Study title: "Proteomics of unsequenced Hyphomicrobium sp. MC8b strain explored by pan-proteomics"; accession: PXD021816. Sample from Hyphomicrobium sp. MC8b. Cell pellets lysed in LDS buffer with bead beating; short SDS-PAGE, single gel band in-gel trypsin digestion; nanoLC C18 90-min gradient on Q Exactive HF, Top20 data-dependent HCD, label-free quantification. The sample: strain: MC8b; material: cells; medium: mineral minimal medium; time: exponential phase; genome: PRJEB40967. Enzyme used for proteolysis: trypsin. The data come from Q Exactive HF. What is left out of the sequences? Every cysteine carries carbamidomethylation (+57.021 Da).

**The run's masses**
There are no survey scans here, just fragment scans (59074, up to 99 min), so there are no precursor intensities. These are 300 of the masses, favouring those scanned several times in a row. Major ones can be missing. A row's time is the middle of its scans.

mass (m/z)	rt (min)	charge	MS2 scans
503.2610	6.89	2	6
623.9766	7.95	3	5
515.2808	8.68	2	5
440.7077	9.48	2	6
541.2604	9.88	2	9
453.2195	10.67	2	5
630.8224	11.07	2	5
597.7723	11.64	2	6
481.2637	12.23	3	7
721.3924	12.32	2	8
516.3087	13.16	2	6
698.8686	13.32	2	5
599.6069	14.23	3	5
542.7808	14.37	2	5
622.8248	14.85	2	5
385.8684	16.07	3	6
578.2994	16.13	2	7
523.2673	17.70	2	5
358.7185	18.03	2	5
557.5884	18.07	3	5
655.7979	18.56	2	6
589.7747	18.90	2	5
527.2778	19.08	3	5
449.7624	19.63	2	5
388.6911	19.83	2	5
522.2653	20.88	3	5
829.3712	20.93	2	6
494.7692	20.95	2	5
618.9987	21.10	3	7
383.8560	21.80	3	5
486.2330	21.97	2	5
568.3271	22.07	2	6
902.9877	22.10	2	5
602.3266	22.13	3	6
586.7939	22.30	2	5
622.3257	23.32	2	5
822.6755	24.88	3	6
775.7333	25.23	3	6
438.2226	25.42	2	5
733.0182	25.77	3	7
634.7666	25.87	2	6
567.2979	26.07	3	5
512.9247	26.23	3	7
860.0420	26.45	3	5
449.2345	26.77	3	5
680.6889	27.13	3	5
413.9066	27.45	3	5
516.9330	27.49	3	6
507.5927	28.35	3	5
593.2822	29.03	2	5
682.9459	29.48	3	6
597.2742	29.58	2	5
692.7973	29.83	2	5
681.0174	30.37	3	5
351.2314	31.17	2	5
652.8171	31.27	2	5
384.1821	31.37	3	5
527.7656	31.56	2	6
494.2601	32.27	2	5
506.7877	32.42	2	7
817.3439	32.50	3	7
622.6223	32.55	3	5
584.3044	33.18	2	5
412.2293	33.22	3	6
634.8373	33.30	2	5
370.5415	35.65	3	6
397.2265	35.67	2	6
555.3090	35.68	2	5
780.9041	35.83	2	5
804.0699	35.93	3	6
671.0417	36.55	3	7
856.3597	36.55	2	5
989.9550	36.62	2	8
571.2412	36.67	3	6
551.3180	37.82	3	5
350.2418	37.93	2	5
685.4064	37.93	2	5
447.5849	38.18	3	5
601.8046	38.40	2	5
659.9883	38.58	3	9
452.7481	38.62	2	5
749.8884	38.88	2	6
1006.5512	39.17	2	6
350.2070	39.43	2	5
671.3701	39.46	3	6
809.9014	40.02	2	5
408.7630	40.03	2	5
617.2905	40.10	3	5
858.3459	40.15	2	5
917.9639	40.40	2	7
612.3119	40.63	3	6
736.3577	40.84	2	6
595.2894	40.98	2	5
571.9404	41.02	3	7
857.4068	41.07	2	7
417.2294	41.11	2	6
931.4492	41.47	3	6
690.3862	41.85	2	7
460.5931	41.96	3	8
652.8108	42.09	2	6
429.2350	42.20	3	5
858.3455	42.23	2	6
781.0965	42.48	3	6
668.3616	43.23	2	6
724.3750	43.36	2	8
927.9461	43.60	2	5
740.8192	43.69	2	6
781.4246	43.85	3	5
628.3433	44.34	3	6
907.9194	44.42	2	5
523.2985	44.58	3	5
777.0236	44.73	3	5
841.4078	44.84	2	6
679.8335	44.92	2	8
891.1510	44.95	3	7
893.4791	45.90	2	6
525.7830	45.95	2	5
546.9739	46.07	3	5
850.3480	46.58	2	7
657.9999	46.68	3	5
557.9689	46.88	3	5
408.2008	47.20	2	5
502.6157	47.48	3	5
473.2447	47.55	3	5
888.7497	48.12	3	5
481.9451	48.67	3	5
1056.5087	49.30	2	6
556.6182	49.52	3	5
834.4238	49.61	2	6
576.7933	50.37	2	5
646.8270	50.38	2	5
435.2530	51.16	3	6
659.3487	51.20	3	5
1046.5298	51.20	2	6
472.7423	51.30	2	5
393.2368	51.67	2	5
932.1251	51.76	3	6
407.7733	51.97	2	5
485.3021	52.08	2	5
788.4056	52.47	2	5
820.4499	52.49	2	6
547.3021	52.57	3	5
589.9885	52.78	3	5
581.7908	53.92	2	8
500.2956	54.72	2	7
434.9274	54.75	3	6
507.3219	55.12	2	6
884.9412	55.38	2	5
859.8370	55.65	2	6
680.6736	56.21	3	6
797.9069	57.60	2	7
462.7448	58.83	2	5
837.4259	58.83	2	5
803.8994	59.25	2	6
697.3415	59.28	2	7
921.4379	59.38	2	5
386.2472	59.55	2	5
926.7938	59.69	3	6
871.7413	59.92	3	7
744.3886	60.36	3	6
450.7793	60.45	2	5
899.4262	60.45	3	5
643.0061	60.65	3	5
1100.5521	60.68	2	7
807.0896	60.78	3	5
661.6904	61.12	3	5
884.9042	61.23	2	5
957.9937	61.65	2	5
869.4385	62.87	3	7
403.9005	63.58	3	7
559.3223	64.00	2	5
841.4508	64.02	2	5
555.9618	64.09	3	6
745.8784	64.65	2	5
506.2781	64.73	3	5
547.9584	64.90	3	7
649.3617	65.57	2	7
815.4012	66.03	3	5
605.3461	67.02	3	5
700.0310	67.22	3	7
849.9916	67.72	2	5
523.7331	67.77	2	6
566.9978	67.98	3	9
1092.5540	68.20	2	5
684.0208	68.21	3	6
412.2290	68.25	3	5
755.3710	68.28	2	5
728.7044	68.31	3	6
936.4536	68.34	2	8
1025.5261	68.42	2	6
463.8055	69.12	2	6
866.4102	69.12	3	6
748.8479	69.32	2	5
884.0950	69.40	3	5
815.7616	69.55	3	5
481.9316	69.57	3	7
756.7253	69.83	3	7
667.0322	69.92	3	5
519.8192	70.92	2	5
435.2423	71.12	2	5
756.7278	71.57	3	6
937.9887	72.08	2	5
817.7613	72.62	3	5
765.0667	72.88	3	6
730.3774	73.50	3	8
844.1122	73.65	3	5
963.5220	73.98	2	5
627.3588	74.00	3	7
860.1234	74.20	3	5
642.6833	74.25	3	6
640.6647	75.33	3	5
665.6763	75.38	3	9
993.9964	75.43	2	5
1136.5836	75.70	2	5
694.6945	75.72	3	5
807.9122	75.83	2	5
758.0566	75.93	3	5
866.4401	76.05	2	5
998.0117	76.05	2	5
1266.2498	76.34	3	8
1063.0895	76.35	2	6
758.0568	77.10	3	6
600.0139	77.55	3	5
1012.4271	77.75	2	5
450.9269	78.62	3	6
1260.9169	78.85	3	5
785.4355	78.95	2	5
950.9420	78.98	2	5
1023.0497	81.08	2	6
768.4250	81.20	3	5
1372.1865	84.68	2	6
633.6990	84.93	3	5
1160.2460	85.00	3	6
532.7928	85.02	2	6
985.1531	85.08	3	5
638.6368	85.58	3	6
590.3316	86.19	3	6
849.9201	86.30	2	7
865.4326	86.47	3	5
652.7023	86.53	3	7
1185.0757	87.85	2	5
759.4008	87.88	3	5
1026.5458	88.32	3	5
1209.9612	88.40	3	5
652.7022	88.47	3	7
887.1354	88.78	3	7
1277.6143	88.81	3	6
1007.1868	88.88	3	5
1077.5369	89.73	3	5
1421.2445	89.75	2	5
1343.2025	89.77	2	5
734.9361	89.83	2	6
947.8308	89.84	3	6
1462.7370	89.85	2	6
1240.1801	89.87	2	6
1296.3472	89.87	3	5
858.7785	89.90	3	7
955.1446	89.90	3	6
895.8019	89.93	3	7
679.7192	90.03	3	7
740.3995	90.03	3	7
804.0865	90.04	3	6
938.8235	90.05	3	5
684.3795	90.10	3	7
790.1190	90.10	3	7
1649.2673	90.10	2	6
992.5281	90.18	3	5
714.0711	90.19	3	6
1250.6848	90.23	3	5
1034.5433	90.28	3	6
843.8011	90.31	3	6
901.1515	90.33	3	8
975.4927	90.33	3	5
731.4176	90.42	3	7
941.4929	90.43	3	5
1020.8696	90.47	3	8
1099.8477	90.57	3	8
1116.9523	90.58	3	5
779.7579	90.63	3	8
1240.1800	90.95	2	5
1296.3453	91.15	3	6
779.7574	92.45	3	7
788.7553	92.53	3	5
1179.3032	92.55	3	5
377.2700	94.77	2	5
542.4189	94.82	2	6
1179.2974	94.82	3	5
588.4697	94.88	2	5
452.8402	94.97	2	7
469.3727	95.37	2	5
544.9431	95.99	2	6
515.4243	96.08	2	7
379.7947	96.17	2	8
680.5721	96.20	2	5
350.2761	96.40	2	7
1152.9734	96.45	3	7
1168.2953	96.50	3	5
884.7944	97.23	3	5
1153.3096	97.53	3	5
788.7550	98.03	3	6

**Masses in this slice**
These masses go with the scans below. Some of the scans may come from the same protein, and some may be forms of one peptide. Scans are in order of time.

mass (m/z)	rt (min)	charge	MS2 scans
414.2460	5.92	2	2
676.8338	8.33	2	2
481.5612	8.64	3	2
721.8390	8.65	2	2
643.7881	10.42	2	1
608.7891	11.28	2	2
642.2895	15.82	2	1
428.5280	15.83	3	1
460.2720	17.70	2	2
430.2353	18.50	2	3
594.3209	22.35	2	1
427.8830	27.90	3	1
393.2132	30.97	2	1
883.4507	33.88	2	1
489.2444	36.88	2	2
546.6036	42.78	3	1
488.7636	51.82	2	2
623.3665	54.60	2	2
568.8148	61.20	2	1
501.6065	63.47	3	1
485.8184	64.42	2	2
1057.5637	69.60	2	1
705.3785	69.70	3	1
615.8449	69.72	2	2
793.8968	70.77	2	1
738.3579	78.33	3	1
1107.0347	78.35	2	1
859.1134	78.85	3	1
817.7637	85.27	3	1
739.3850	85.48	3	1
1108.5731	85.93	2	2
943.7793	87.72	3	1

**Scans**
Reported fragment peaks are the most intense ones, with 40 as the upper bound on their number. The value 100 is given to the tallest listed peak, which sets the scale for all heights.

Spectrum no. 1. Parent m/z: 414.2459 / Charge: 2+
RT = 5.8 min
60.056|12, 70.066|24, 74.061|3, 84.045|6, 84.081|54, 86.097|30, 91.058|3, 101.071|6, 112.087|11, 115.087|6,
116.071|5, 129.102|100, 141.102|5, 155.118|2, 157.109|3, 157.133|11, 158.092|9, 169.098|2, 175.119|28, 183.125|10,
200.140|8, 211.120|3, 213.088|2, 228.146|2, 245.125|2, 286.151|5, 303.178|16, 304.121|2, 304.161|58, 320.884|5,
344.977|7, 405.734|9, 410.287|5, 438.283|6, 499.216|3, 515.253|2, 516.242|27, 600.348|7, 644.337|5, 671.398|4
Candidate peptides: {"RAPLQSR": "15%", "RAPIQSR": "15%"}
Mass alone cannot separate the I and L versions.
Protein: Protein translocase subunit SecA (secA, A0A1I7NS47, Hyphomicrobium facile), if the peptide is right
Marked peaks (best match): 70.066 = imm(P), 84.045 = imm(Q-NH3), 86.097 = imm(L/I), 101.071 = imm(Q), 112.087 = imm(R-NH3), 157.109 = y1-H2O+, 158.092 = y1-NH3+, 175.119 = y1+, 211.120 = b2-NH3+, 228.146 = b2+, 245.125 = y2-NH3+, 405.734 = parent-NH3++, 410.287 = a4+, 438.283 = b4+, 600.348 = y5+

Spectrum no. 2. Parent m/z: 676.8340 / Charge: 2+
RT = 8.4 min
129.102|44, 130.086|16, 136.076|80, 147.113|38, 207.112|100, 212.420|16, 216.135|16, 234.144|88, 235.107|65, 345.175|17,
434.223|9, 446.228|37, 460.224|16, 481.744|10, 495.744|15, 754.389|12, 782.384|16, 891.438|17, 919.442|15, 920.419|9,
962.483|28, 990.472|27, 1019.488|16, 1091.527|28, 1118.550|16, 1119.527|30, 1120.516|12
Candidate peptides: {"AYVYREHAESK": "99%"}
Protein: a variant or close relative of Elongation factor G (SAMN04488557_0824, A0A1I7MZ64, Hyphomicrobium facile)
Marked peaks: 129.102 = y1-H2O+, 130.086 = y1-NH3+, 136.076 = imm(Y), 147.113 = y1+, 207.112 = a2+, 216.135 = y2-H2O+, 234.144 = y2+, 235.107 = b2+, 345.175 = y3-H2O+, 434.223 = y4+, 460.224 = b7++, 495.744 = b8++, 754.389 = a6+, 782.384 = b6+, 919.442 = b7+, 962.483 = a8+, 990.472 = b8+, 1019.488 = y8+, 1091.527 = a9+, 1118.550 = y9+, 1119.527 = b9+

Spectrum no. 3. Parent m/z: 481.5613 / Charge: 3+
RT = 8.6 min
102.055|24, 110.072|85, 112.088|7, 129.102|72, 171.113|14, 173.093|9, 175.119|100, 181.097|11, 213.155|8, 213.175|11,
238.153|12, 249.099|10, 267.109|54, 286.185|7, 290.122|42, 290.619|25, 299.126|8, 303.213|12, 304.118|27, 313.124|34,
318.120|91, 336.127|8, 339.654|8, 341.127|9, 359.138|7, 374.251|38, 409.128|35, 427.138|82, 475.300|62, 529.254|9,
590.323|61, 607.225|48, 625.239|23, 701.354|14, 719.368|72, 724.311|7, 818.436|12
Candidate peptides: {"HECPTVEDTAKR": "99%"}
Protein: Elongation factor G (SAMN04488557_0824, A0A1I7MZ64, Hyphomicrobium facile)
Marked peaks: 102.055 = imm(E), 110.072 = imm(H), 112.088 = imm(R-NH3), 173.093 = TA internal, 175.119 = y1+, 238.153 = y4++, 249.099 = b2-H2O+, 267.109 = b2+, 286.185 = y2-NH3+, 303.213 = y2+, 304.118 = b5-H2O++, 313.124 = b5++, 341.127 = CPT-H2O internal, 359.138 = CPT internal, 374.251 = y3+, 409.128 = b3-H2O+, 427.138 = b3+, 475.300 = y4+, 590.323 = y5+, 607.225 = b5-H2O+, 625.239 = b5+, 701.354 = y6-H2O+, 719.368 = y6+, 724.311 = b6+, 818.436 = y7+

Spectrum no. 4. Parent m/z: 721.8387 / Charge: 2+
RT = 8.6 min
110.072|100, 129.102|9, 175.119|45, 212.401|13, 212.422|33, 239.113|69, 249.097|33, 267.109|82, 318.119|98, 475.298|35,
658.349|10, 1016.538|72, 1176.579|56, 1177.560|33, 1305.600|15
Same neutral mass as scan 3, in a different charge state and at about the same time. Shared peaks include that scan's b2+, y1+ and y4+.
Candidate peptides: {"HECPTVEDTAKR": "90%"}
Protein: Elongation factor G (SAMN04488557_0824, A0A1I7MZ64, Hyphomicrobium facile)
Marked peaks: 110.072 = imm(H), 175.119 = y1+, 239.113 = a2+, 249.097 = b2-H2O+, 267.109 = b2+, 475.298 = y4+, 1016.538 = y9+, 1176.579 = y10+, 1305.600 = y11+

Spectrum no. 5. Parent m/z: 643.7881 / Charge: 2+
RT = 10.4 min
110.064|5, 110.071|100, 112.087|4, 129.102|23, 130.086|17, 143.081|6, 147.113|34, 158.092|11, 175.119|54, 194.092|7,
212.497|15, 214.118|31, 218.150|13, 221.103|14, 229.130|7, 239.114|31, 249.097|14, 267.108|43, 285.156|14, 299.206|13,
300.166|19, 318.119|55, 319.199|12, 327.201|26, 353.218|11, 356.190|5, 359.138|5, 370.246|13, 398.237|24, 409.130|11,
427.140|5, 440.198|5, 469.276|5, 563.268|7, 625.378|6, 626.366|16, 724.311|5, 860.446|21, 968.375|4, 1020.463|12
Relative to scan 3, the neutral mass is about 156.10 Da lighter. The peaks in common include that scan's b2+, b3+ and b6+. Moved by the same mass: scan 3's y2+ to 147.113 (y1+ here), y3+ to 218.150 (y2+ here), y4+ to 319.199 (y3+ here), y6+ to 563.268 (y5+ here).
Candidate peptides: {"HECPTVEDTAK": "99%"}
Protein: Elongation factor G (SAMN04488557_0824, A0A1I7MZ64, Hyphomicrobium facile)
Marked peaks: 110.071 = imm(H), 129.102 = y1-H2O+, 130.086 = y1-NH3+, 147.113 = y1+, 218.150 = y2+, 239.114 = a2+, 249.097 = b2-H2O+, 267.108 = b2+, 319.199 = y3+, 359.138 = CPT internal, 409.130 = b3-H2O+, 427.140 = b3+, 563.268 = y5+, 724.311 = b6+, 860.446 = y8+, 968.375 = b8+, 1020.463 = y9+

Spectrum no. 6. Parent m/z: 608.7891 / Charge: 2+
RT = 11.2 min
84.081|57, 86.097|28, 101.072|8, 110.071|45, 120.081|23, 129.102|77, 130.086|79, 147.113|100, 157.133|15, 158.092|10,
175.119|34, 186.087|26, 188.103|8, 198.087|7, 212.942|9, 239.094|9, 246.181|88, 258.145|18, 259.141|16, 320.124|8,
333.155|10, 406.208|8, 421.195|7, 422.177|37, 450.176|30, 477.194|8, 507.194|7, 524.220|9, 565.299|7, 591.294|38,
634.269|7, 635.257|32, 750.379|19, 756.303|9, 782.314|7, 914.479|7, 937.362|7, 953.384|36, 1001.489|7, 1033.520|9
Candidate peptides: {"QSGGHGQFGDVK": "95%"}
Protein: Elongation factor G (SAMN04488557_0824, A0A1I7MZ64, Hyphomicrobium facile)
Marked peaks: 84.081 = imm(K-NH3), 101.072 = a1+, 110.071 = imm(H), 120.081 = imm(F), 129.102 = y1-H2O+, 130.086 = y1-NH3+, 147.113 = y1+, 158.092 = GQ-CO internal, 186.087 = GQ internal, 188.103 = a2+, 198.087 = b2-H2O+, 246.181 = y2+, 320.124 = FGD internal, 333.155 = GQF internal, 450.176 = b5-NH3+, 477.194 = b10-H2O++, 507.194 = b6-NH3+, 524.220 = b6+, 565.299 = y5+, 634.269 = b7-H2O+, 635.257 = b7-NH3+, 750.379 = y7+, 782.314 = b8-NH3+, 953.384 = b10-H2O+, 1001.489 = y10+

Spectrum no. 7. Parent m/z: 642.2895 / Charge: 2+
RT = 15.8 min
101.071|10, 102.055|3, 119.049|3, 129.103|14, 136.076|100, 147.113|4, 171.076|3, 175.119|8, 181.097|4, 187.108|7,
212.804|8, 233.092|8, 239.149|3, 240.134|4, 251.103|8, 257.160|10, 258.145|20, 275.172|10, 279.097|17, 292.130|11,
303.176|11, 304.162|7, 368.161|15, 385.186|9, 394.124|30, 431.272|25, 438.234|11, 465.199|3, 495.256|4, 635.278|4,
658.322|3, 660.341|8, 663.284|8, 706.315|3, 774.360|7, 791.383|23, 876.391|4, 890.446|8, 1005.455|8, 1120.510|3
Candidate peptides: {"YDDVMNDQRK": "98%"}
Protein: Protein translocase subunit SecA (secA, A0A1I7NS47, Hyphomicrobium facile)
Marked peaks: 101.071 = imm(Q), 129.103 = y1-H2O+, 136.076 = imm(Y), 147.113 = y1+, 251.103 = a2+, 279.097 = b2+, 394.124 = b3+, 431.272 = y3+, 660.341 = y5+, 774.360 = y6-NH3+, 791.383 = y6+, 890.446 = y7+, 1120.510 = y9+

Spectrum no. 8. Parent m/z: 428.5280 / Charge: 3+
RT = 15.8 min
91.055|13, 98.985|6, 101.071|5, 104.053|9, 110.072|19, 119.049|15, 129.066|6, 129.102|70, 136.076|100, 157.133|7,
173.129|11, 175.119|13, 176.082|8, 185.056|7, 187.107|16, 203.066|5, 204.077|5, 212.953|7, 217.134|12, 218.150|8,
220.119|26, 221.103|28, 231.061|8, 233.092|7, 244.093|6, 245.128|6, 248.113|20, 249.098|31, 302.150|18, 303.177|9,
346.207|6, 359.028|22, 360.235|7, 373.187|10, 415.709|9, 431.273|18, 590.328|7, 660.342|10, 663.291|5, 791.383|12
The same neutral mass as scan 7, at another charge and at about the same time. The peaks in common include that scan's y3+, y5+ and y6+.
Candidate peptides: {"YDDVMNDQRK": "90%"}
Protein: Protein translocase subunit SecA (secA, A0A1I7NS47, Hyphomicrobium facile)
Marked peaks: 101.071 = imm(Q), 104.053 = imm(M), 129.102 = y1-H2O+, 136.076 = imm(Y), 431.273 = y3+, 660.342 = y5+, 791.383 = y6+

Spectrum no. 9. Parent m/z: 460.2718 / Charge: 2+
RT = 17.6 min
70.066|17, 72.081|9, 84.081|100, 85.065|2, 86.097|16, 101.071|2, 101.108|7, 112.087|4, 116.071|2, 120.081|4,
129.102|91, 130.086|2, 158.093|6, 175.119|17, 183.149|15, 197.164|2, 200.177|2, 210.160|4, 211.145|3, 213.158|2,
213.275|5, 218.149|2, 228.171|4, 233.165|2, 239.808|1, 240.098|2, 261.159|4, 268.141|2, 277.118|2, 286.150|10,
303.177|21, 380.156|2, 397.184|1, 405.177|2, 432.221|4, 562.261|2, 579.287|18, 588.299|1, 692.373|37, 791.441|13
Candidate peptides: unknown

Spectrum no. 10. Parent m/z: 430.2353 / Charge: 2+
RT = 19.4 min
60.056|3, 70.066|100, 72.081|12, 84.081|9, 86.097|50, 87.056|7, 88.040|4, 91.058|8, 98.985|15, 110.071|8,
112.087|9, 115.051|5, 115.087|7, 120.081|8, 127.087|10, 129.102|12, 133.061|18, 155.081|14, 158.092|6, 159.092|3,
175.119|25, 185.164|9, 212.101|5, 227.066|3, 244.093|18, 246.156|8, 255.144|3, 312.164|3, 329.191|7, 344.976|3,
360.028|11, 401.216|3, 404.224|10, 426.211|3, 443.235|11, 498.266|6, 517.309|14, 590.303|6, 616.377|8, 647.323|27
Candidate peptides: {"DQVLAASR": "80%"}
Protein: Elongation factor G (SAMN04488557_0824, A0A1I7MZ64, Hyphomicrobium facile), if the peptide is right
Marked peaks: 72.081 = imm(V), 86.097 = imm(L/I), 88.040 = a1+, 112.087 = imm(R-NH3), 158.092 = y1-NH3+, 175.119 = y1+, 227.066 = b2-NH3+, 244.093 = b2+, 404.224 = y4+, 517.309 = y5+, 616.377 = y6+

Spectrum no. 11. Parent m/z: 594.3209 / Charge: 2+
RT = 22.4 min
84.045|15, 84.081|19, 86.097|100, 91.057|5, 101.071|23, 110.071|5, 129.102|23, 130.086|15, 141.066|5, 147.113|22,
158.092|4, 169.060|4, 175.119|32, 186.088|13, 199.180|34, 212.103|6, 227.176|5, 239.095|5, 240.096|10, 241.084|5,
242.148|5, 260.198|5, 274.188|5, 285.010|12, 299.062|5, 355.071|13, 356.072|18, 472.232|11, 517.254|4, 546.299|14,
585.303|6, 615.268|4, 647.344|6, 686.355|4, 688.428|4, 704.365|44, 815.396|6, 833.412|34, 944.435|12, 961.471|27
Candidate peptides: {"ILQEGTSNAVR": "99%"}
Protein: Two-component system, NarL family, sensor histidine kinase UhpB (SAMN04488557_1669, A0A1I7ND91, Hyphomicrobium facile)
Marked peaks: 84.045 = imm(E-H2O), 86.097 = imm(L/I), 101.071 = imm(Q), 158.092 = y1-NH3+, 175.119 = y1+, 186.088 = NA internal, 199.180 = a2+, 227.176 = b2+, 242.148 = LQ internal, 274.188 = y2+, 472.232 = y9-H2O++, 546.299 = y5+, 647.344 = y6+, 686.355 = y7-H2O+, 704.365 = y7+, 815.396 = y8-H2O+, 833.412 = y8+, 944.435 = y9-NH3+, 961.471 = y9+

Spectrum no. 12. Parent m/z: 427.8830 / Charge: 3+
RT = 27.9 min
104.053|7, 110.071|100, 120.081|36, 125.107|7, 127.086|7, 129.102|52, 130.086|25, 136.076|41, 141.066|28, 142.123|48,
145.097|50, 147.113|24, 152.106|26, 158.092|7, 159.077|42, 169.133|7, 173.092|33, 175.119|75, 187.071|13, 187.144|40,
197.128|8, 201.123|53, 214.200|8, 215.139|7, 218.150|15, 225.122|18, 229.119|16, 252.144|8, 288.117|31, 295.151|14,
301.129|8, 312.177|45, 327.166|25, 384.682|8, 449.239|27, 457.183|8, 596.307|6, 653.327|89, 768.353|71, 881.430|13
Candidate peptides: {"LTADIDGFHHR": "99%"}
Protein: a variant or close relative of Phosphate acyltransferase (plsX, A0A1I7NE80, Hyphomicrobium facile)
Marked peaks: 110.071 = imm(H), 120.081 = imm(F), 145.097 = TA-CO internal, 158.092 = y1-NH3+, 159.077 = AD-CO internal, 173.092 = TA internal, 175.119 = y1+, 187.071 = AD internal, 187.144 = a2+, 197.128 = b2-H2O+, 201.123 = DI-CO internal, 215.139 = b2+, 225.122 = y3++, 229.119 = DI internal, 288.117 = TAD internal, 295.151 = y2-NH3+, 312.177 = y2+, 327.166 = y5++, 384.682 = y6++, 449.239 = y3+, 457.183 = DGFH internal, 596.307 = y4+, 653.327 = y5+, 768.353 = y6+, 881.430 = y7+

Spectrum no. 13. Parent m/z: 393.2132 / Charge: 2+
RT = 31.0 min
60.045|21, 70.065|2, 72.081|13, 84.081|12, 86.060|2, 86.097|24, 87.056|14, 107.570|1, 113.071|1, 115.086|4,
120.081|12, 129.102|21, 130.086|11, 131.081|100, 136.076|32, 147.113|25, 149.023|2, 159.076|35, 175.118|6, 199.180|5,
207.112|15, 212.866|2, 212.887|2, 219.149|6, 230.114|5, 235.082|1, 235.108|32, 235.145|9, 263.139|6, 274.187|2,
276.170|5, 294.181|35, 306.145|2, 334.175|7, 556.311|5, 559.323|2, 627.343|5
Candidate peptides: {"SAAYVFK": "50%"}
Protein: Elongation factor G (SAMN04488557_0824, A0A1I7MZ64, Hyphomicrobium facile), if the peptide is right
Marked peaks: 60.045 = a1+, 72.081 = imm(V), 84.081 = imm(K-NH3), 120.081 = imm(F), 129.102 = y1-H2O+, 130.086 = y1-NH3+, 131.081 = a2+, 136.076 = imm(Y), 147.113 = y1+, 159.076 = b2+, 207.112 = AY-CO internal, 230.114 = b3+, 235.108 = AY internal, 235.145 = YV-CO internal, 263.139 = YV internal, 276.170 = y2-H2O+, 294.181 = y2+, 306.145 = AAY internal, 334.175 = AYV internal, 556.311 = y4+, 627.343 = y5+

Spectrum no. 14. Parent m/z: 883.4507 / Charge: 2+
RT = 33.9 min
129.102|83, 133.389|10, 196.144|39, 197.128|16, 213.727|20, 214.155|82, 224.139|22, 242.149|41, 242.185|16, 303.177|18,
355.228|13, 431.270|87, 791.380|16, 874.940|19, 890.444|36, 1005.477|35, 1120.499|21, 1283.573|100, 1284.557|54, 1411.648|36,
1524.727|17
Compared with scan 7, the neutral mass is about 482.32 Da heavier. The peaks in common include scan 7's y3+, y6+, y7+ and y9+.
Candidate peptides: {"QILKYDDVMNDQRK": "99%"}
Protein: Protein translocase subunit SecA (secA, A0A1I7NS47, Hyphomicrobium facile)
Marked peaks: 129.102 = y1-H2O+, 214.155 = a2+, 224.139 = b2-H2O+, 242.149 = b2+, 242.185 = LK internal, 355.228 = b3+, 431.270 = y3+, 791.380 = y6+, 874.940 = parent-NH3++, 890.444 = y7+, 1005.477 = y8+, 1120.499 = y9+, 1283.573 = y10+, 1411.648 = y11+, 1524.727 = y12+

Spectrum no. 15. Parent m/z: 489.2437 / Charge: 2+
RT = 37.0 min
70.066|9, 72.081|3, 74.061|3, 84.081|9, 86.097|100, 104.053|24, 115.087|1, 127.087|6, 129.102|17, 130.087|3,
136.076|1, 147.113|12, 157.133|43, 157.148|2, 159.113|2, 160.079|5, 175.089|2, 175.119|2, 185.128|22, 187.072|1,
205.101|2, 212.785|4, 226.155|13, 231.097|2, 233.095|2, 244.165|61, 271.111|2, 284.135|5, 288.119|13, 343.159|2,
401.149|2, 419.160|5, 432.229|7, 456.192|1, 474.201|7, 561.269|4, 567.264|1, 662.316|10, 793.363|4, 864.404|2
Candidate peptides: {"LAMSE[Methyl]GMPK": "60%"}
Protein: a variant or close relative of Elongation factor G (SAMN04488557_0824, A0A1I7MZ64, Hyphomicrobium facile), if the peptide is right
Marked peaks: 70.066 = imm(P), 84.081 = imm(K-NH3), 86.097 = imm(L/I), 104.053 = imm(M), 129.102 = y1-H2O+, 130.087 = y1-NH3+, 147.113 = y1+, 157.133 = a2+, 185.128 = b2+, 226.155 = y2-H2O+, 231.097 = SE[Methyl] internal, 244.165 = y2+, 288.119 = SE[Methyl]G internal, 419.160 = MSE[Methyl]G internal, 432.229 = y4+, 662.316 = y6+, 793.363 = y7+, 864.404 = y8+

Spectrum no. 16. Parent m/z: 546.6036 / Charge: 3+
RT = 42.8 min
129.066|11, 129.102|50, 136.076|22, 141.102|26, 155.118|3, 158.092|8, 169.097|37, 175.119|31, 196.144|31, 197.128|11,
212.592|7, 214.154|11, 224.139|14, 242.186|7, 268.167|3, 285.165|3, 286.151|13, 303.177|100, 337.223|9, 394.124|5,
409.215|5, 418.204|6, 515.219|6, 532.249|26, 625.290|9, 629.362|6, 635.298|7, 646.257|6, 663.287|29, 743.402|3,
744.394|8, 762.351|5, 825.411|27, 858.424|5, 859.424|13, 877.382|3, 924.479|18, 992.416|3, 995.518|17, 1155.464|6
Against scan 14, this peptide measures about 128.10 Da lighter. Moved by the same mass: that scan's y3+ to 303.177 (y2+ here), y6+ to 663.287 (y5+ here), y7+ to 762.351 (y6+ here), y8+ to 877.382 (y7+ here), y9+ to 992.416 (y8+ here).
Candidate peptides: {"QILKYDDVMNDQR": "99%"}
Protein: Protein translocase subunit SecA (secA, A0A1I7NS47, Hyphomicrobium facile)
Marked peaks: 136.076 = imm(Y), 158.092 = y1-NH3+, 175.119 = y1+, 214.154 = a2+, 224.139 = b2-H2O+, 242.186 = LK internal, 285.165 = y2-H2O+, 286.151 = y2-NH3+, 303.177 = y2+, 337.223 = b3-H2O+, 394.124 = YDD internal, 418.204 = y3+, 515.219 = y4-NH3+, 532.249 = y4+, 629.362 = b5-NH3+, 646.257 = y5-NH3+, 663.287 = y5+, 743.402 = b6-H2O+, 744.394 = b6-NH3+, 762.351 = y6+, 859.424 = b7-NH3+, 877.382 = y7+, 992.416 = y8+, 1155.464 = y9+

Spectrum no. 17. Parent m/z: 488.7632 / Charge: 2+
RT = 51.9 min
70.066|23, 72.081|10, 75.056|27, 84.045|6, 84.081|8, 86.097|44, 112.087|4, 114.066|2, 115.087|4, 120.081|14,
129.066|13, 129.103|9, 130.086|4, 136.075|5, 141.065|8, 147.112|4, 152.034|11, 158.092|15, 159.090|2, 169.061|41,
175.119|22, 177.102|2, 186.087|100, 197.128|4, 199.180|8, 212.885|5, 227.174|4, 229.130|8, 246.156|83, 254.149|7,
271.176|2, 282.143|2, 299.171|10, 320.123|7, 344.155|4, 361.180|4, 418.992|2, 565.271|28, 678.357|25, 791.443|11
Candidate peptides: {"GQILGFDAR": "99%"}
Protein: Elongation factor G (SAMN04488557_0824, A0A1I7MZ64, Hyphomicrobium facile)
Marked peaks: 84.045 = imm(Q-NH3), 86.097 = imm(L/I), 112.087 = imm(R-NH3), 120.081 = imm(F), 158.092 = a2+, 169.061 = b2-NH3+, 175.119 = y1+, 186.087 = b2+, 199.180 = IL-CO internal, 227.174 = IL internal, 229.130 = y2-NH3+, 246.156 = y2+, 271.176 = a3+, 282.143 = b3-NH3+, 299.171 = b3+, 320.123 = GFD internal, 344.155 = y3-NH3+, 361.180 = y3+, 565.271 = y5+, 678.357 = y6+, 791.443 = y7+

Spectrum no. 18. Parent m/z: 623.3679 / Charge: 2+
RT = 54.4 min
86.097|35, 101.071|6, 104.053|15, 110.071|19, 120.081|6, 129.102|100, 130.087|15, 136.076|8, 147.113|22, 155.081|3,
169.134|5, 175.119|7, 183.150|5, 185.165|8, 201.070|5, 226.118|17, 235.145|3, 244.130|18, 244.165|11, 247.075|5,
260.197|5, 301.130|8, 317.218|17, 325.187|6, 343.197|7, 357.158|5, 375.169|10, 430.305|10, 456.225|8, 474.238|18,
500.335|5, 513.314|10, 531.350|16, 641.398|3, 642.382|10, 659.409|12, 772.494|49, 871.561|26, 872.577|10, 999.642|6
Candidate peptides: {"MDKVLQTLGLK": "99%"}
Protein: Protein translocase subunit SecA (secA, A0A1I7NS47, Hyphomicrobium facile)
Marked peaks: 86.097 = imm(L/I), 101.071 = imm(Q), 104.053 = imm(M), 129.102 = y1-H2O+, 130.087 = y1-NH3+, 147.113 = y1+, 244.130 = DK internal, 247.075 = b2+, 260.197 = y2+, 317.218 = y3+, 343.197 = DKV internal, 357.158 = b3-H2O+, 375.169 = b3+, 430.305 = y4+, 456.225 = b4-H2O+, 474.238 = b4+, 500.335 = y9++, 531.350 = y5+, 641.398 = y6-H2O+, 642.382 = y6-NH3+, 659.409 = y6+, 772.494 = y7+, 871.561 = y8+

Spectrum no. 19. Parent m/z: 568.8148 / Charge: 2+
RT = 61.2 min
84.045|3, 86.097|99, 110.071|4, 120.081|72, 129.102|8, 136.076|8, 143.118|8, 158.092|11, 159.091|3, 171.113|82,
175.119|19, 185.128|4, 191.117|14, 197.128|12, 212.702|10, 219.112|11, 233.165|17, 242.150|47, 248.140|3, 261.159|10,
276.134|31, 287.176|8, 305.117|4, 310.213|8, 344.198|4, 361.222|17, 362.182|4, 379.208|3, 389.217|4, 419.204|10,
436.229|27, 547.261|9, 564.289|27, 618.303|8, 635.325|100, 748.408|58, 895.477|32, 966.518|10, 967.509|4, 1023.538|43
Candidate peptides: {"IGAFLAQGGFR": "99%"}
Protein: Phosphate acyltransferase (plsX, A0A1I7NE80, Hyphomicrobium facile)
Marked peaks: 84.045 = imm(Q-NH3), 86.097 = imm(L/I), 120.081 = imm(F), 143.118 = a2+, 158.092 = y1-NH3+, 171.113 = b2+, 175.119 = y1+, 185.128 = LA internal, 191.117 = AF-CO internal, 219.112 = AF internal, 233.165 = FL-CO internal, 242.150 = b3+, 261.159 = FL internal, 276.134 = GAF internal, 361.222 = a4+, 362.182 = y3-NH3+, 379.208 = y3+, 389.217 = b4+, 419.204 = y4-NH3+, 436.229 = y4+, 547.261 = y5-NH3+, 564.289 = y5+, 618.303 = y6-NH3+, 635.325 = y6+, 748.408 = y7+, 895.477 = y8+, 966.518 = y9+, 1023.538 = y10+

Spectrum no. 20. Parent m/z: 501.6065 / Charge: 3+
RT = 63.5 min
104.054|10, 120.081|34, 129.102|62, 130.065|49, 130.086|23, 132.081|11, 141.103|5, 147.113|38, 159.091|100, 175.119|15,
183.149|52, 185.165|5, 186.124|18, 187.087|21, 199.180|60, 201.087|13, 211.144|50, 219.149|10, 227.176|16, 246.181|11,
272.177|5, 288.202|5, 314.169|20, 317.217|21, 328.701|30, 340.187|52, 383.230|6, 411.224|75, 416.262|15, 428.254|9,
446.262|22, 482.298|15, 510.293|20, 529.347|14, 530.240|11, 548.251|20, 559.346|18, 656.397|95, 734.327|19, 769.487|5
Candidate peptides: {"GKGSSMWLPLEAVK": "99%"}
Protein: Phosphate acyltransferase (plsX, A0A1I7NE80, Hyphomicrobium facile)
Marked peaks: 104.054 = imm(M), 129.102 = y1-H2O+, 130.086 = y1-NH3+, 147.113 = y1+, 159.091 = imm(W), 183.149 = LP-CO internal, 186.124 = b2+, 201.087 = EA internal, 211.144 = LP internal, 246.181 = y2+, 314.169 = LEA internal, 317.217 = y3+, 328.701 = y6++, 340.187 = PLE internal, 411.224 = PLEA internal, 428.254 = y4-H2O+, 446.262 = y4+, 510.293 = PLEAV internal, 530.240 = b6-H2O+, 548.251 = b6+, 559.346 = y5+, 656.397 = y6+, 734.327 = b7+, 769.487 = y7+

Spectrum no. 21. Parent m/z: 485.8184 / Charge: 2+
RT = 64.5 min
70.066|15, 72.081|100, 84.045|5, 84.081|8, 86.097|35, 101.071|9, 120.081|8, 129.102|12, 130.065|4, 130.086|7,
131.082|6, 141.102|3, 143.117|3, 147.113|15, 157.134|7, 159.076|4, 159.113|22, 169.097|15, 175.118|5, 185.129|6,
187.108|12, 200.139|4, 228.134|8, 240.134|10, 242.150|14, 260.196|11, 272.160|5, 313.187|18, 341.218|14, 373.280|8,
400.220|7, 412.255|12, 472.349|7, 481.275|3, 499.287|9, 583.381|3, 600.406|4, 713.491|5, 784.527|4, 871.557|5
Candidate peptides: {"VSALQVILK": "99%"}
Protein: Elongation factor G (SAMN04488557_0824, A0A1I7MZ64, Hyphomicrobium facile)
Marked peaks: 72.081 = imm(V), 84.045 = imm(Q-NH3), 84.081 = imm(K-NH3), 86.097 = imm(L/I), 101.071 = imm(Q), 129.102 = y1-H2O+, 130.086 = y1-NH3+, 131.082 = SA-CO internal, 147.113 = y1+, 157.134 = AL-CO internal, 159.076 = SA internal, 159.113 = a2+, 169.097 = b2-H2O+, 185.129 = AL internal, 187.108 = b2+, 200.139 = QV-CO internal, 228.134 = QV internal, 240.134 = b3-H2O+, 242.150 = LQ internal, 260.196 = y2+, 272.160 = SAL internal, 313.187 = ALQ internal, 341.218 = LQV internal, 373.280 = y3+, 400.220 = SALQ internal, 412.255 = ALQV internal, 472.349 = y4+, 481.275 = b5-H2O+, 499.287 = b5+, 583.381 = y5-NH3+, 600.406 = y5+, 713.491 = y6+, 784.527 = y7+, 871.557 = y8+

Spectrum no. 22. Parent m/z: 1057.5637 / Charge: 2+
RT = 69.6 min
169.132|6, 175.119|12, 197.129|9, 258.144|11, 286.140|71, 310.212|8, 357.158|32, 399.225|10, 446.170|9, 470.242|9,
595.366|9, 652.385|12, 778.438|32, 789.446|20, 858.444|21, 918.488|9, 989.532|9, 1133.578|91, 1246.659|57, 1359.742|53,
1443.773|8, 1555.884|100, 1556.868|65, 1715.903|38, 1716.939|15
Candidate peptides: {"DGLICPVLIGSAEHGHGILR": "99%"}
Protein: Elongation factor G (SAMN04488557_0824, A0A1I7MZ64, Hyphomicrobium facile)
Marked peaks: 169.132 = PV-CO internal, 175.119 = y1+, 197.129 = PV internal, 258.144 = a3+, 286.140 = b3+, 310.212 = PVL internal, 357.158 = CPV internal, 399.225 = b4+, 470.242 = ICPV internal, 595.366 = y5+, 652.385 = y6+, 778.438 = y15++, 789.446 = y7+, 858.444 = y16++, 918.488 = y8+, 989.532 = y9+, 1133.578 = y11+, 1246.659 = y12+, 1359.742 = y13+, 1555.884 = y15+, 1715.903 = y16+

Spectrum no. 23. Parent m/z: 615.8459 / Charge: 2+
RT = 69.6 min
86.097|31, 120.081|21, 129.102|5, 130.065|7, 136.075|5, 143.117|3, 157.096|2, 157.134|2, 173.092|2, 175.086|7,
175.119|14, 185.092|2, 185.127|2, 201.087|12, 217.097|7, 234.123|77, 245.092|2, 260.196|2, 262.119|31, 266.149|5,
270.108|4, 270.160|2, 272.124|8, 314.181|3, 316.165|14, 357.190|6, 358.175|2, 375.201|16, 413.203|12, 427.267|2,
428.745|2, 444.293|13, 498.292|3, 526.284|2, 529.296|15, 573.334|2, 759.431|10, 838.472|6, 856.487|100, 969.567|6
Candidate peptides: {"NFIPSVEIGVR": "99%"}
Protein: Elongation factor G (SAMN04488557_0824, A0A1I7MZ64, Hyphomicrobium facile)
Marked peaks: 86.097 = imm(L/I), 120.081 = imm(F), 129.102 = GV-CO internal, 157.096 = GV internal, 175.119 = y1+, 185.092 = PS internal, 234.123 = a2+, 245.092 = b2-NH3+, 262.119 = b2+, 314.181 = y3-NH3+, 357.190 = b3-H2O+, 358.175 = b3-NH3+, 375.201 = b3+, 413.203 = PSVE internal, 427.267 = y4-NH3+, 428.745 = y8++, 444.293 = y4+, 526.284 = PSVEI internal, 573.334 = y5+, 759.431 = y7+, 838.472 = y8-H2O+, 856.487 = y8+, 969.567 = y9+

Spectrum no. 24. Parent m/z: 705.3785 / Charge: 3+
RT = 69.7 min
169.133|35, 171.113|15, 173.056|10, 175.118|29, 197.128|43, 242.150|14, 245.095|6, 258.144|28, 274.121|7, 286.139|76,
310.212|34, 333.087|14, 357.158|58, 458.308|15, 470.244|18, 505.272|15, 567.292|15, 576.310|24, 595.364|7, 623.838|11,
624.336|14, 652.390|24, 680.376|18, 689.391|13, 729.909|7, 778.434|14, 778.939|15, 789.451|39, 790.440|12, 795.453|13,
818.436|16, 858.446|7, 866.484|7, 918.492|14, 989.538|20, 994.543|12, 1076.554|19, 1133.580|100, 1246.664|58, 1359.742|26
The same neutral mass as scan 22, at another charge and at about the same time. The peaks in common include that scan's y7+, y8+, y9+, y11+, y12+, y13+, y15++ and y16++.
Candidate peptides: {"DGLICPVLIGSAEHGHGILR": "99%"}
Protein: Elongation factor G (SAMN04488557_0824, A0A1I7MZ64, Hyphomicrobium facile)
Marked peaks: 169.133 = PV-CO internal, 171.113 = GL internal, 173.056 = b2+, 175.118 = y1+, 197.128 = PV internal, 258.144 = a3+, 274.121 = IC internal, 286.139 = b3+, 310.212 = PVL internal, 357.158 = CPV internal, 458.308 = y4+, 470.244 = ICPV internal, 567.292 = y11++, 595.364 = y5+, 623.838 = y12++, 624.336 = y12++ iso1, 652.390 = y6+, 680.376 = y13++, 729.909 = y14++, 778.434 = y15++, 778.939 = y15++ iso1, 789.451 = y7+, 858.446 = y16++, 918.492 = y8+, 989.538 = y9+, 1076.554 = y10+, 1133.580 = y11+, 1246.664 = y12+, 1359.742 = y13+

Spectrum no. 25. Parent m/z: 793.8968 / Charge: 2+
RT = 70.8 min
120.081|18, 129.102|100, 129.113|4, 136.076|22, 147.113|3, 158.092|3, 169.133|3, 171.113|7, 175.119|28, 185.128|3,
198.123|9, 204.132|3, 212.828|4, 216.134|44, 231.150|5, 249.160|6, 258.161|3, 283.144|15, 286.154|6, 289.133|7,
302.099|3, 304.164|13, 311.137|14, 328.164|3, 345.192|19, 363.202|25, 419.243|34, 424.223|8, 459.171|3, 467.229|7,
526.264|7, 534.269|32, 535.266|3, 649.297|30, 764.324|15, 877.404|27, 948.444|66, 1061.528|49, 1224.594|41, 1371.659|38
Candidate peptides: {"SKFYLALDDDLMR": "99%"}
Protein: Protein translocase subunit SecA (secA, A0A1I7NS47, Hyphomicrobium facile)
Marked peaks: 120.081 = imm(F), 129.113 = imm(R), 136.076 = imm(Y), 158.092 = y1-NH3+, 175.119 = y1+, 185.128 = LA internal, 198.123 = b2-H2O+, 216.134 = b2+, 283.144 = FY-CO internal, 289.133 = y2-NH3+, 311.137 = FY internal, 345.192 = b3-H2O+, 363.202 = b3+, 419.243 = y3+, 424.223 = FYL internal, 459.171 = LDDD internal, 526.264 = b4+, 534.269 = y4+, 649.297 = y5+, 764.324 = y6+, 877.404 = y7+, 948.444 = y8+, 1061.528 = y9+, 1224.594 = y10+, 1371.659 = y11+

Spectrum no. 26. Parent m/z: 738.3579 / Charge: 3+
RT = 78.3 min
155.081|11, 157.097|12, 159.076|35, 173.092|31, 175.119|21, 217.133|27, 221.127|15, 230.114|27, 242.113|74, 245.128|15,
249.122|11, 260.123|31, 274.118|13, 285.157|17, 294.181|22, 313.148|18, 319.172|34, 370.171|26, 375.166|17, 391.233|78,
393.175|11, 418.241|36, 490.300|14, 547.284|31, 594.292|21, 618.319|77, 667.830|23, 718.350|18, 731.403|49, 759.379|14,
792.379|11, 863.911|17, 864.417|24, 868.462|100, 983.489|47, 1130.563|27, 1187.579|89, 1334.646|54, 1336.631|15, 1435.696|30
Candidate peptides: {"SATAGVGSFTFGFDHLAEVSGR": "99%"}
Protein: a variant or close relative of Elongation factor G (SAMN04488557_0824, A0A1I7MZ64, Hyphomicrobium facile)
Marked peaks: 155.081 = AT-H2O internal, 157.097 = GV internal, 159.076 = b2+, 173.092 = AT internal, 175.119 = y1+, 221.127 = FT-CO internal, 230.114 = TAG internal, 242.113 = b3-H2O+, 249.122 = FT internal, 260.123 = b3+, 285.157 = AGVG internal, 313.148 = b4-H2O+, 319.172 = y3+, 370.171 = b5-H2O+, 393.175 = GSFT internal, 418.241 = y4+, 547.284 = y5+, 594.292 = y11++, 618.319 = y6+, 667.830 = y12++, 718.350 = y13++, 731.403 = y7+, 863.911 = y16++, 864.417 = y16++ iso1, 868.462 = y8+, 983.489 = y9+, 1130.563 = y10+, 1187.579 = y11+, 1334.646 = y12+, 1435.696 = y13+

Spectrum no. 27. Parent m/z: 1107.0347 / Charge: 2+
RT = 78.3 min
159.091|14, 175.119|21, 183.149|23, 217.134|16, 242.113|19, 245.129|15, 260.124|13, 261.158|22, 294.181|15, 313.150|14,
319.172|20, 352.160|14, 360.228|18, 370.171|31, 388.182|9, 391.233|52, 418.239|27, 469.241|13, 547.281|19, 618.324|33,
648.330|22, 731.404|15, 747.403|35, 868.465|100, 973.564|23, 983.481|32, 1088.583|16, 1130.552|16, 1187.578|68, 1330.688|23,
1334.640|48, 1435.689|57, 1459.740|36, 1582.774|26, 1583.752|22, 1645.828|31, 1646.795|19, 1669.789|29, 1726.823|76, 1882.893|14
The same neutral mass as scan 26, in a different charge state and at about the same time. The peaks in common include that scan's y6+, y7+, y8+, y9+, y10+, y11+, y12+ and y13+.
Candidate peptides: {"SATAGVGSFTFGFDHLAEVSGR": "99%"}
Protein: a variant or close relative of Elongation factor G (SAMN04488557_0824, A0A1I7MZ64, Hyphomicrobium facile)
Marked peaks: 175.119 = y1+, 242.113 = b3-H2O+, 260.124 = b3+, 313.150 = b4-H2O+, 319.172 = y3+, 370.171 = b5-H2O+, 388.182 = b5+, 418.239 = y4+, 469.241 = b6-H2O+, 547.281 = y5+, 618.324 = y6+, 731.404 = y7+, 868.465 = y8+, 983.481 = y9+, 1130.552 = y10+, 1187.578 = y11+, 1334.640 = y12+, 1435.689 = y13+, 1582.774 = y14+, 1669.789 = y15+, 1726.823 = y16+, 1882.893 = y18+

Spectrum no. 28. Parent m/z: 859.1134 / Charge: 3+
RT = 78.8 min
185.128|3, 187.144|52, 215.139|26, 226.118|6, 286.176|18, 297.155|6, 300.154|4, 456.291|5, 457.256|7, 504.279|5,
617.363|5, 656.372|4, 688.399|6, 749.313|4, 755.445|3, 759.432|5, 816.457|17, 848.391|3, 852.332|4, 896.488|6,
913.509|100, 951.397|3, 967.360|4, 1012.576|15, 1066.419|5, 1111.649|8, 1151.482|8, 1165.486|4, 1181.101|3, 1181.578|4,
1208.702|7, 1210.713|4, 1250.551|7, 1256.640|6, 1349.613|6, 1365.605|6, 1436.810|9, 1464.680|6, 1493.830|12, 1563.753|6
Candidate peptides: {"TIALDAMGGDHGPEVVVPGAALSLER": "99%"}
Protein: Phosphate acyltransferase (plsX, A0A1I7NE80, Hyphomicrobium facile)
Marked peaks: 185.128 = IA internal, 187.144 = a2+, 215.139 = b2+, 226.118 = PGA internal, 286.176 = b3+, 297.155 = PGAA internal, 300.154 = ALD internal, 457.256 = y9++, 504.279 = y4+, 617.363 = y5+, 688.399 = y6+, 759.432 = y7+, 816.457 = y8+, 896.488 = y9-NH3+, 913.509 = y9+, 1012.576 = y10+, 1111.649 = y11+, 1181.101 = y24++, 1210.713 = y12+, 1365.605 = b14+, 1436.810 = y14+, 1464.680 = b15+, 1493.830 = y15+, 1563.753 = b16+

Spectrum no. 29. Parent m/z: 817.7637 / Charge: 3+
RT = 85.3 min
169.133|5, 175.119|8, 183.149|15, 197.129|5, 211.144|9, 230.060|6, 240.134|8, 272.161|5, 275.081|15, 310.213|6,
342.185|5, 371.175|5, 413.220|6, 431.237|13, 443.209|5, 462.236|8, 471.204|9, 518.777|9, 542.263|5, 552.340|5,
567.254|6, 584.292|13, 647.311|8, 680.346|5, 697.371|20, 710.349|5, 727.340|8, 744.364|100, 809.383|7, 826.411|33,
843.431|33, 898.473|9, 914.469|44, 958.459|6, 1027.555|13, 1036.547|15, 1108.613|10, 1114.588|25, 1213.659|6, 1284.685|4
Candidate peptides: none found

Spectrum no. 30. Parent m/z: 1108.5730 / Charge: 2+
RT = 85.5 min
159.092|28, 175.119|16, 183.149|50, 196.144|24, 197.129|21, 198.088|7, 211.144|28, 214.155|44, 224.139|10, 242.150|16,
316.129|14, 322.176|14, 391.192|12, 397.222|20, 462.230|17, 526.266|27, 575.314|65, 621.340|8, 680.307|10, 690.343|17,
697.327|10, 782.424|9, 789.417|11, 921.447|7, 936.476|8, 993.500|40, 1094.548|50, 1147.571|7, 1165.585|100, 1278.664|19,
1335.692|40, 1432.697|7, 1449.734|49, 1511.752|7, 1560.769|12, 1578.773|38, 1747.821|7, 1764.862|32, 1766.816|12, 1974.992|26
Candidate peptides: {"QIPIWENGIATGFVDLASER": "99%"}
Protein: a variant or close relative of Elongation factor G (SAMN04488557_0824, A0A1I7MZ64, Hyphomicrobium facile)
Marked peaks: 159.092 = imm(W), 175.119 = y1+, 183.149 = IP-CO internal, 211.144 = IP internal, 214.155 = a2+, 224.139 = b2-H2O+, 242.150 = b2+, 316.129 = WE internal, 322.176 = b3-NH3+, 391.192 = y3+, 397.222 = PIW internal, 462.230 = y4+, 526.266 = PIWE internal, 575.314 = y5+, 621.340 = b5-NH3+, 690.343 = y6+, 697.327 = PIWENG internal, 789.417 = y7+, 921.447 = b8-NH3+, 936.476 = y8+, 993.500 = y9+, 1094.548 = y10+, 1147.571 = y11-H2O+, 1165.585 = y11+, 1278.664 = y12+, 1335.692 = y13+, 1432.697 = y14-NH3+, 1449.734 = y14+, 1560.769 = y15-H2O+, 1578.773 = y15+, 1747.821 = y16-NH3+, 1764.862 = y16+, 1974.992 = y18+

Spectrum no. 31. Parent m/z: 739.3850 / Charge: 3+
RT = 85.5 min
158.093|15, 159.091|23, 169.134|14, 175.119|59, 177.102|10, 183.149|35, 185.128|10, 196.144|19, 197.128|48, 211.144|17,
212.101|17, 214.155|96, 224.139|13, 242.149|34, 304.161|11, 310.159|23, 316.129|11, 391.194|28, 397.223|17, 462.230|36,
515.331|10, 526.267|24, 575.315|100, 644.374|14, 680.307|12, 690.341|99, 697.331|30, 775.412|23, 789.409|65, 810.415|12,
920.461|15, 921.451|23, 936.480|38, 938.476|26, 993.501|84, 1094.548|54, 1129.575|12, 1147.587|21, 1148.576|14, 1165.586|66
Same neutral mass as scan 30, at another charge and at about the same time. Shared peaks include that scan's y4+, y5+, y6+, y7+, y8+, y9+, y10+ and y11+.
Candidate peptides: {"QIPIWENGIATGFVDLASER": "99%"}
Protein: a variant or close relative of Elongation factor G (SAMN04488557_0824, A0A1I7MZ64, Hyphomicrobium facile)
Marked peaks: 158.093 = y1-NH3+, 159.091 = imm(W), 175.119 = y1+, 183.149 = IP-CO internal, 185.128 = IA internal, 211.144 = IP internal, 214.155 = a2+, 224.139 = b2-H2O+, 242.149 = b2+, 304.161 = y2+, 316.129 = WE internal, 391.194 = y3+, 397.223 = PIW internal, 462.230 = y4+, 526.267 = PIWE internal, 575.315 = y5+, 690.341 = y6+, 697.331 = PIWENG internal, 789.409 = y7+, 920.461 = b8-H2O+, 921.451 = b8-NH3+, 936.480 = y8+, 938.476 = b8+, 993.501 = y9+, 1094.548 = y10+, 1165.586 = y11+

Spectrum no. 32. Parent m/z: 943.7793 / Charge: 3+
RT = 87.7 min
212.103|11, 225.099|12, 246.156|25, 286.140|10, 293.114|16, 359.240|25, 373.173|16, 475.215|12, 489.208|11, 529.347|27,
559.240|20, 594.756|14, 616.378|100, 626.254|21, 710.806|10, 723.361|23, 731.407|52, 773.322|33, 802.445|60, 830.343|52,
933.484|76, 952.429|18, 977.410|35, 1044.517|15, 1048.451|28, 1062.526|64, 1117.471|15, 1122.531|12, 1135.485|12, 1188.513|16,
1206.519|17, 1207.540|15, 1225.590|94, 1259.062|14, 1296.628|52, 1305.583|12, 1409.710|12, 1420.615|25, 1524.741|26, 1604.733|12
Candidate peptides: {"SHGGTDAFGFASAVDLAYEMADSGLIAR": "99%"}
Protein: Phosphate acyltransferase (plsX, A0A1I7NE80, Hyphomicrobium facile)
Marked peaks: 225.099 = b2+, 246.156 = y2+, 286.140 = AVD internal, 293.114 = YE internal, 359.240 = y3+, 373.173 = SAVD internal, 489.208 = b10++, 529.347 = y5+, 559.240 = b12-H2O++, 594.756 = b13-H2O++, 616.378 = y6+, 626.254 = b7+, 710.806 = b15++, 731.407 = y7+, 773.322 = b8+, 802.445 = y8+, 830.343 = b9+, 933.484 = y9+, 977.410 = b10+, 1044.517 = y10-H2O+, 1048.451 = b11+, 1062.526 = y10+, 1117.471 = b12-H2O+, 1135.485 = b12+, 1188.513 = b13-H2O+, 1206.519 = b13+, 1225.590 = y11+, 1296.628 = y12+, 1305.583 = b14+, 1409.710 = y13+, 1420.615 = b15+, 1524.741 = y14+, 1604.733 = b17+

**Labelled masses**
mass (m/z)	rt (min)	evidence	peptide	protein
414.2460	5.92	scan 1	RAPLQSR (only a guess)	secA, if the peptide is right
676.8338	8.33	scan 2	AYVYREHAESK	a variant or close relative of Elongation factor G (A0A1I7MZ64)
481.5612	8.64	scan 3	HECPTVEDTAKR	Elongation factor G (A0A1I7MZ64)
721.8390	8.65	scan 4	HECPTVEDTAKR	Elongation factor G (A0A1I7MZ64)
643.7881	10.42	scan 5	HECPTVEDTAK	Elongation factor G (A0A1I7MZ64)
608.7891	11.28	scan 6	QSGGHGQFGDVK	Elongation factor G (A0A1I7MZ64)
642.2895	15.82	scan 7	YDDVMNDQRK	secA
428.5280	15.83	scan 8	YDDVMNDQRK	secA
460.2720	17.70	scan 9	unknown	-
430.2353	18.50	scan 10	DQVLAASR (uncertain)	Elongation factor G (A0A1I7MZ64), if the peptide is right
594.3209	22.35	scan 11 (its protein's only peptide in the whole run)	ILQEGTSNAVR	Two-component system, NarL family, sensor histidine kinase UhpB (A0A1I7ND91) (rests on one peptide)
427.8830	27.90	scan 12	LTADIDGFHHR	a variant or close relative of plsX
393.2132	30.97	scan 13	SAAYVFK (uncertain)	Elongation factor G (A0A1I7MZ64), if the peptide is right
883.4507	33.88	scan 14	QILKYDDVMNDQRK	secA
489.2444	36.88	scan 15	LAMSE[Methyl]GMPK (uncertain)	a variant or close relative of Elongation factor G (A0A1I7MZ64), if the peptide is right
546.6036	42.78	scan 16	QILKYDDVMNDQR	secA
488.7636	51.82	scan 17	GQILGFDAR	Elongation factor G (A0A1I7MZ64)
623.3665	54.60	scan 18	MDKVLQTLGLK	secA
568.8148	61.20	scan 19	IGAFLAQGGFR	plsX
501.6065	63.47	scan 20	GKGSSMWLPLEAVK	plsX
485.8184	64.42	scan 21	VSALQVILK	Elongation factor G (A0A1I7MZ64)
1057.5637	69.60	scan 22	DGLICPVLIGSAEHGHGILR	Elongation factor G (A0A1I7MZ64)
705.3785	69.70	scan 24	DGLICPVLIGSAEHGHGILR	Elongation factor G (A0A1I7MZ64)
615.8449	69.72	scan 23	NFIPSVEIGVR	Elongation factor G (A0A1I7MZ64)
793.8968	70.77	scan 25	SKFYLALDDDLMR	secA
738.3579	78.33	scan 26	SATAGVGSFTFGFDHLAEVSGR	a variant or close relative of Elongation factor G (A0A1I7MZ64)
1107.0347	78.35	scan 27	SATAGVGSFTFGFDHLAEVSGR	a variant or close relative of Elongation factor G (A0A1I7MZ64)
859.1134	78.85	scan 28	TIALDAMGGDHGPEVVVPGAALSLER	plsX
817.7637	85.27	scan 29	unknown	-
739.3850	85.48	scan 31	QIPIWENGIATGFVDLASER	a variant or close relative of Elongation factor G (A0A1I7MZ64)
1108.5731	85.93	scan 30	QIPIWENGIATGFVDLASER	a variant or close relative of Elongation factor G (A0A1I7MZ64)
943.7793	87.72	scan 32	SHGGTDAFGFASAVDLAYEMADSGLIAR	plsX

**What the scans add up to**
- Scans 2, 3, 4, 5, 6, 17, 21, 22, 23, 24, 26, 27, 30 and 31: 10 peptides of Elongation factor G (SAMN04488557_0824, A0A1I7MZ64, Hyphomicrobium facile) or of its close relatives. Scans 10, 13 and 15 may belong here too.
- Scans 7, 8, 14, 16, 18 and 25: 5 peptides of Protein translocase subunit SecA (secA, A0A1I7NS47, Hyphomicrobium facile). These scans cover residues 632-644, 651-661 and 692-705 of its 983 residues. Scan 1 may belong here too.
- Scans 12, 19, 20, 28 and 32: 5 peptides of Phosphate acyltransferase (plsX, A0A1I7NE80, Hyphomicrobium facile) or of its close relatives.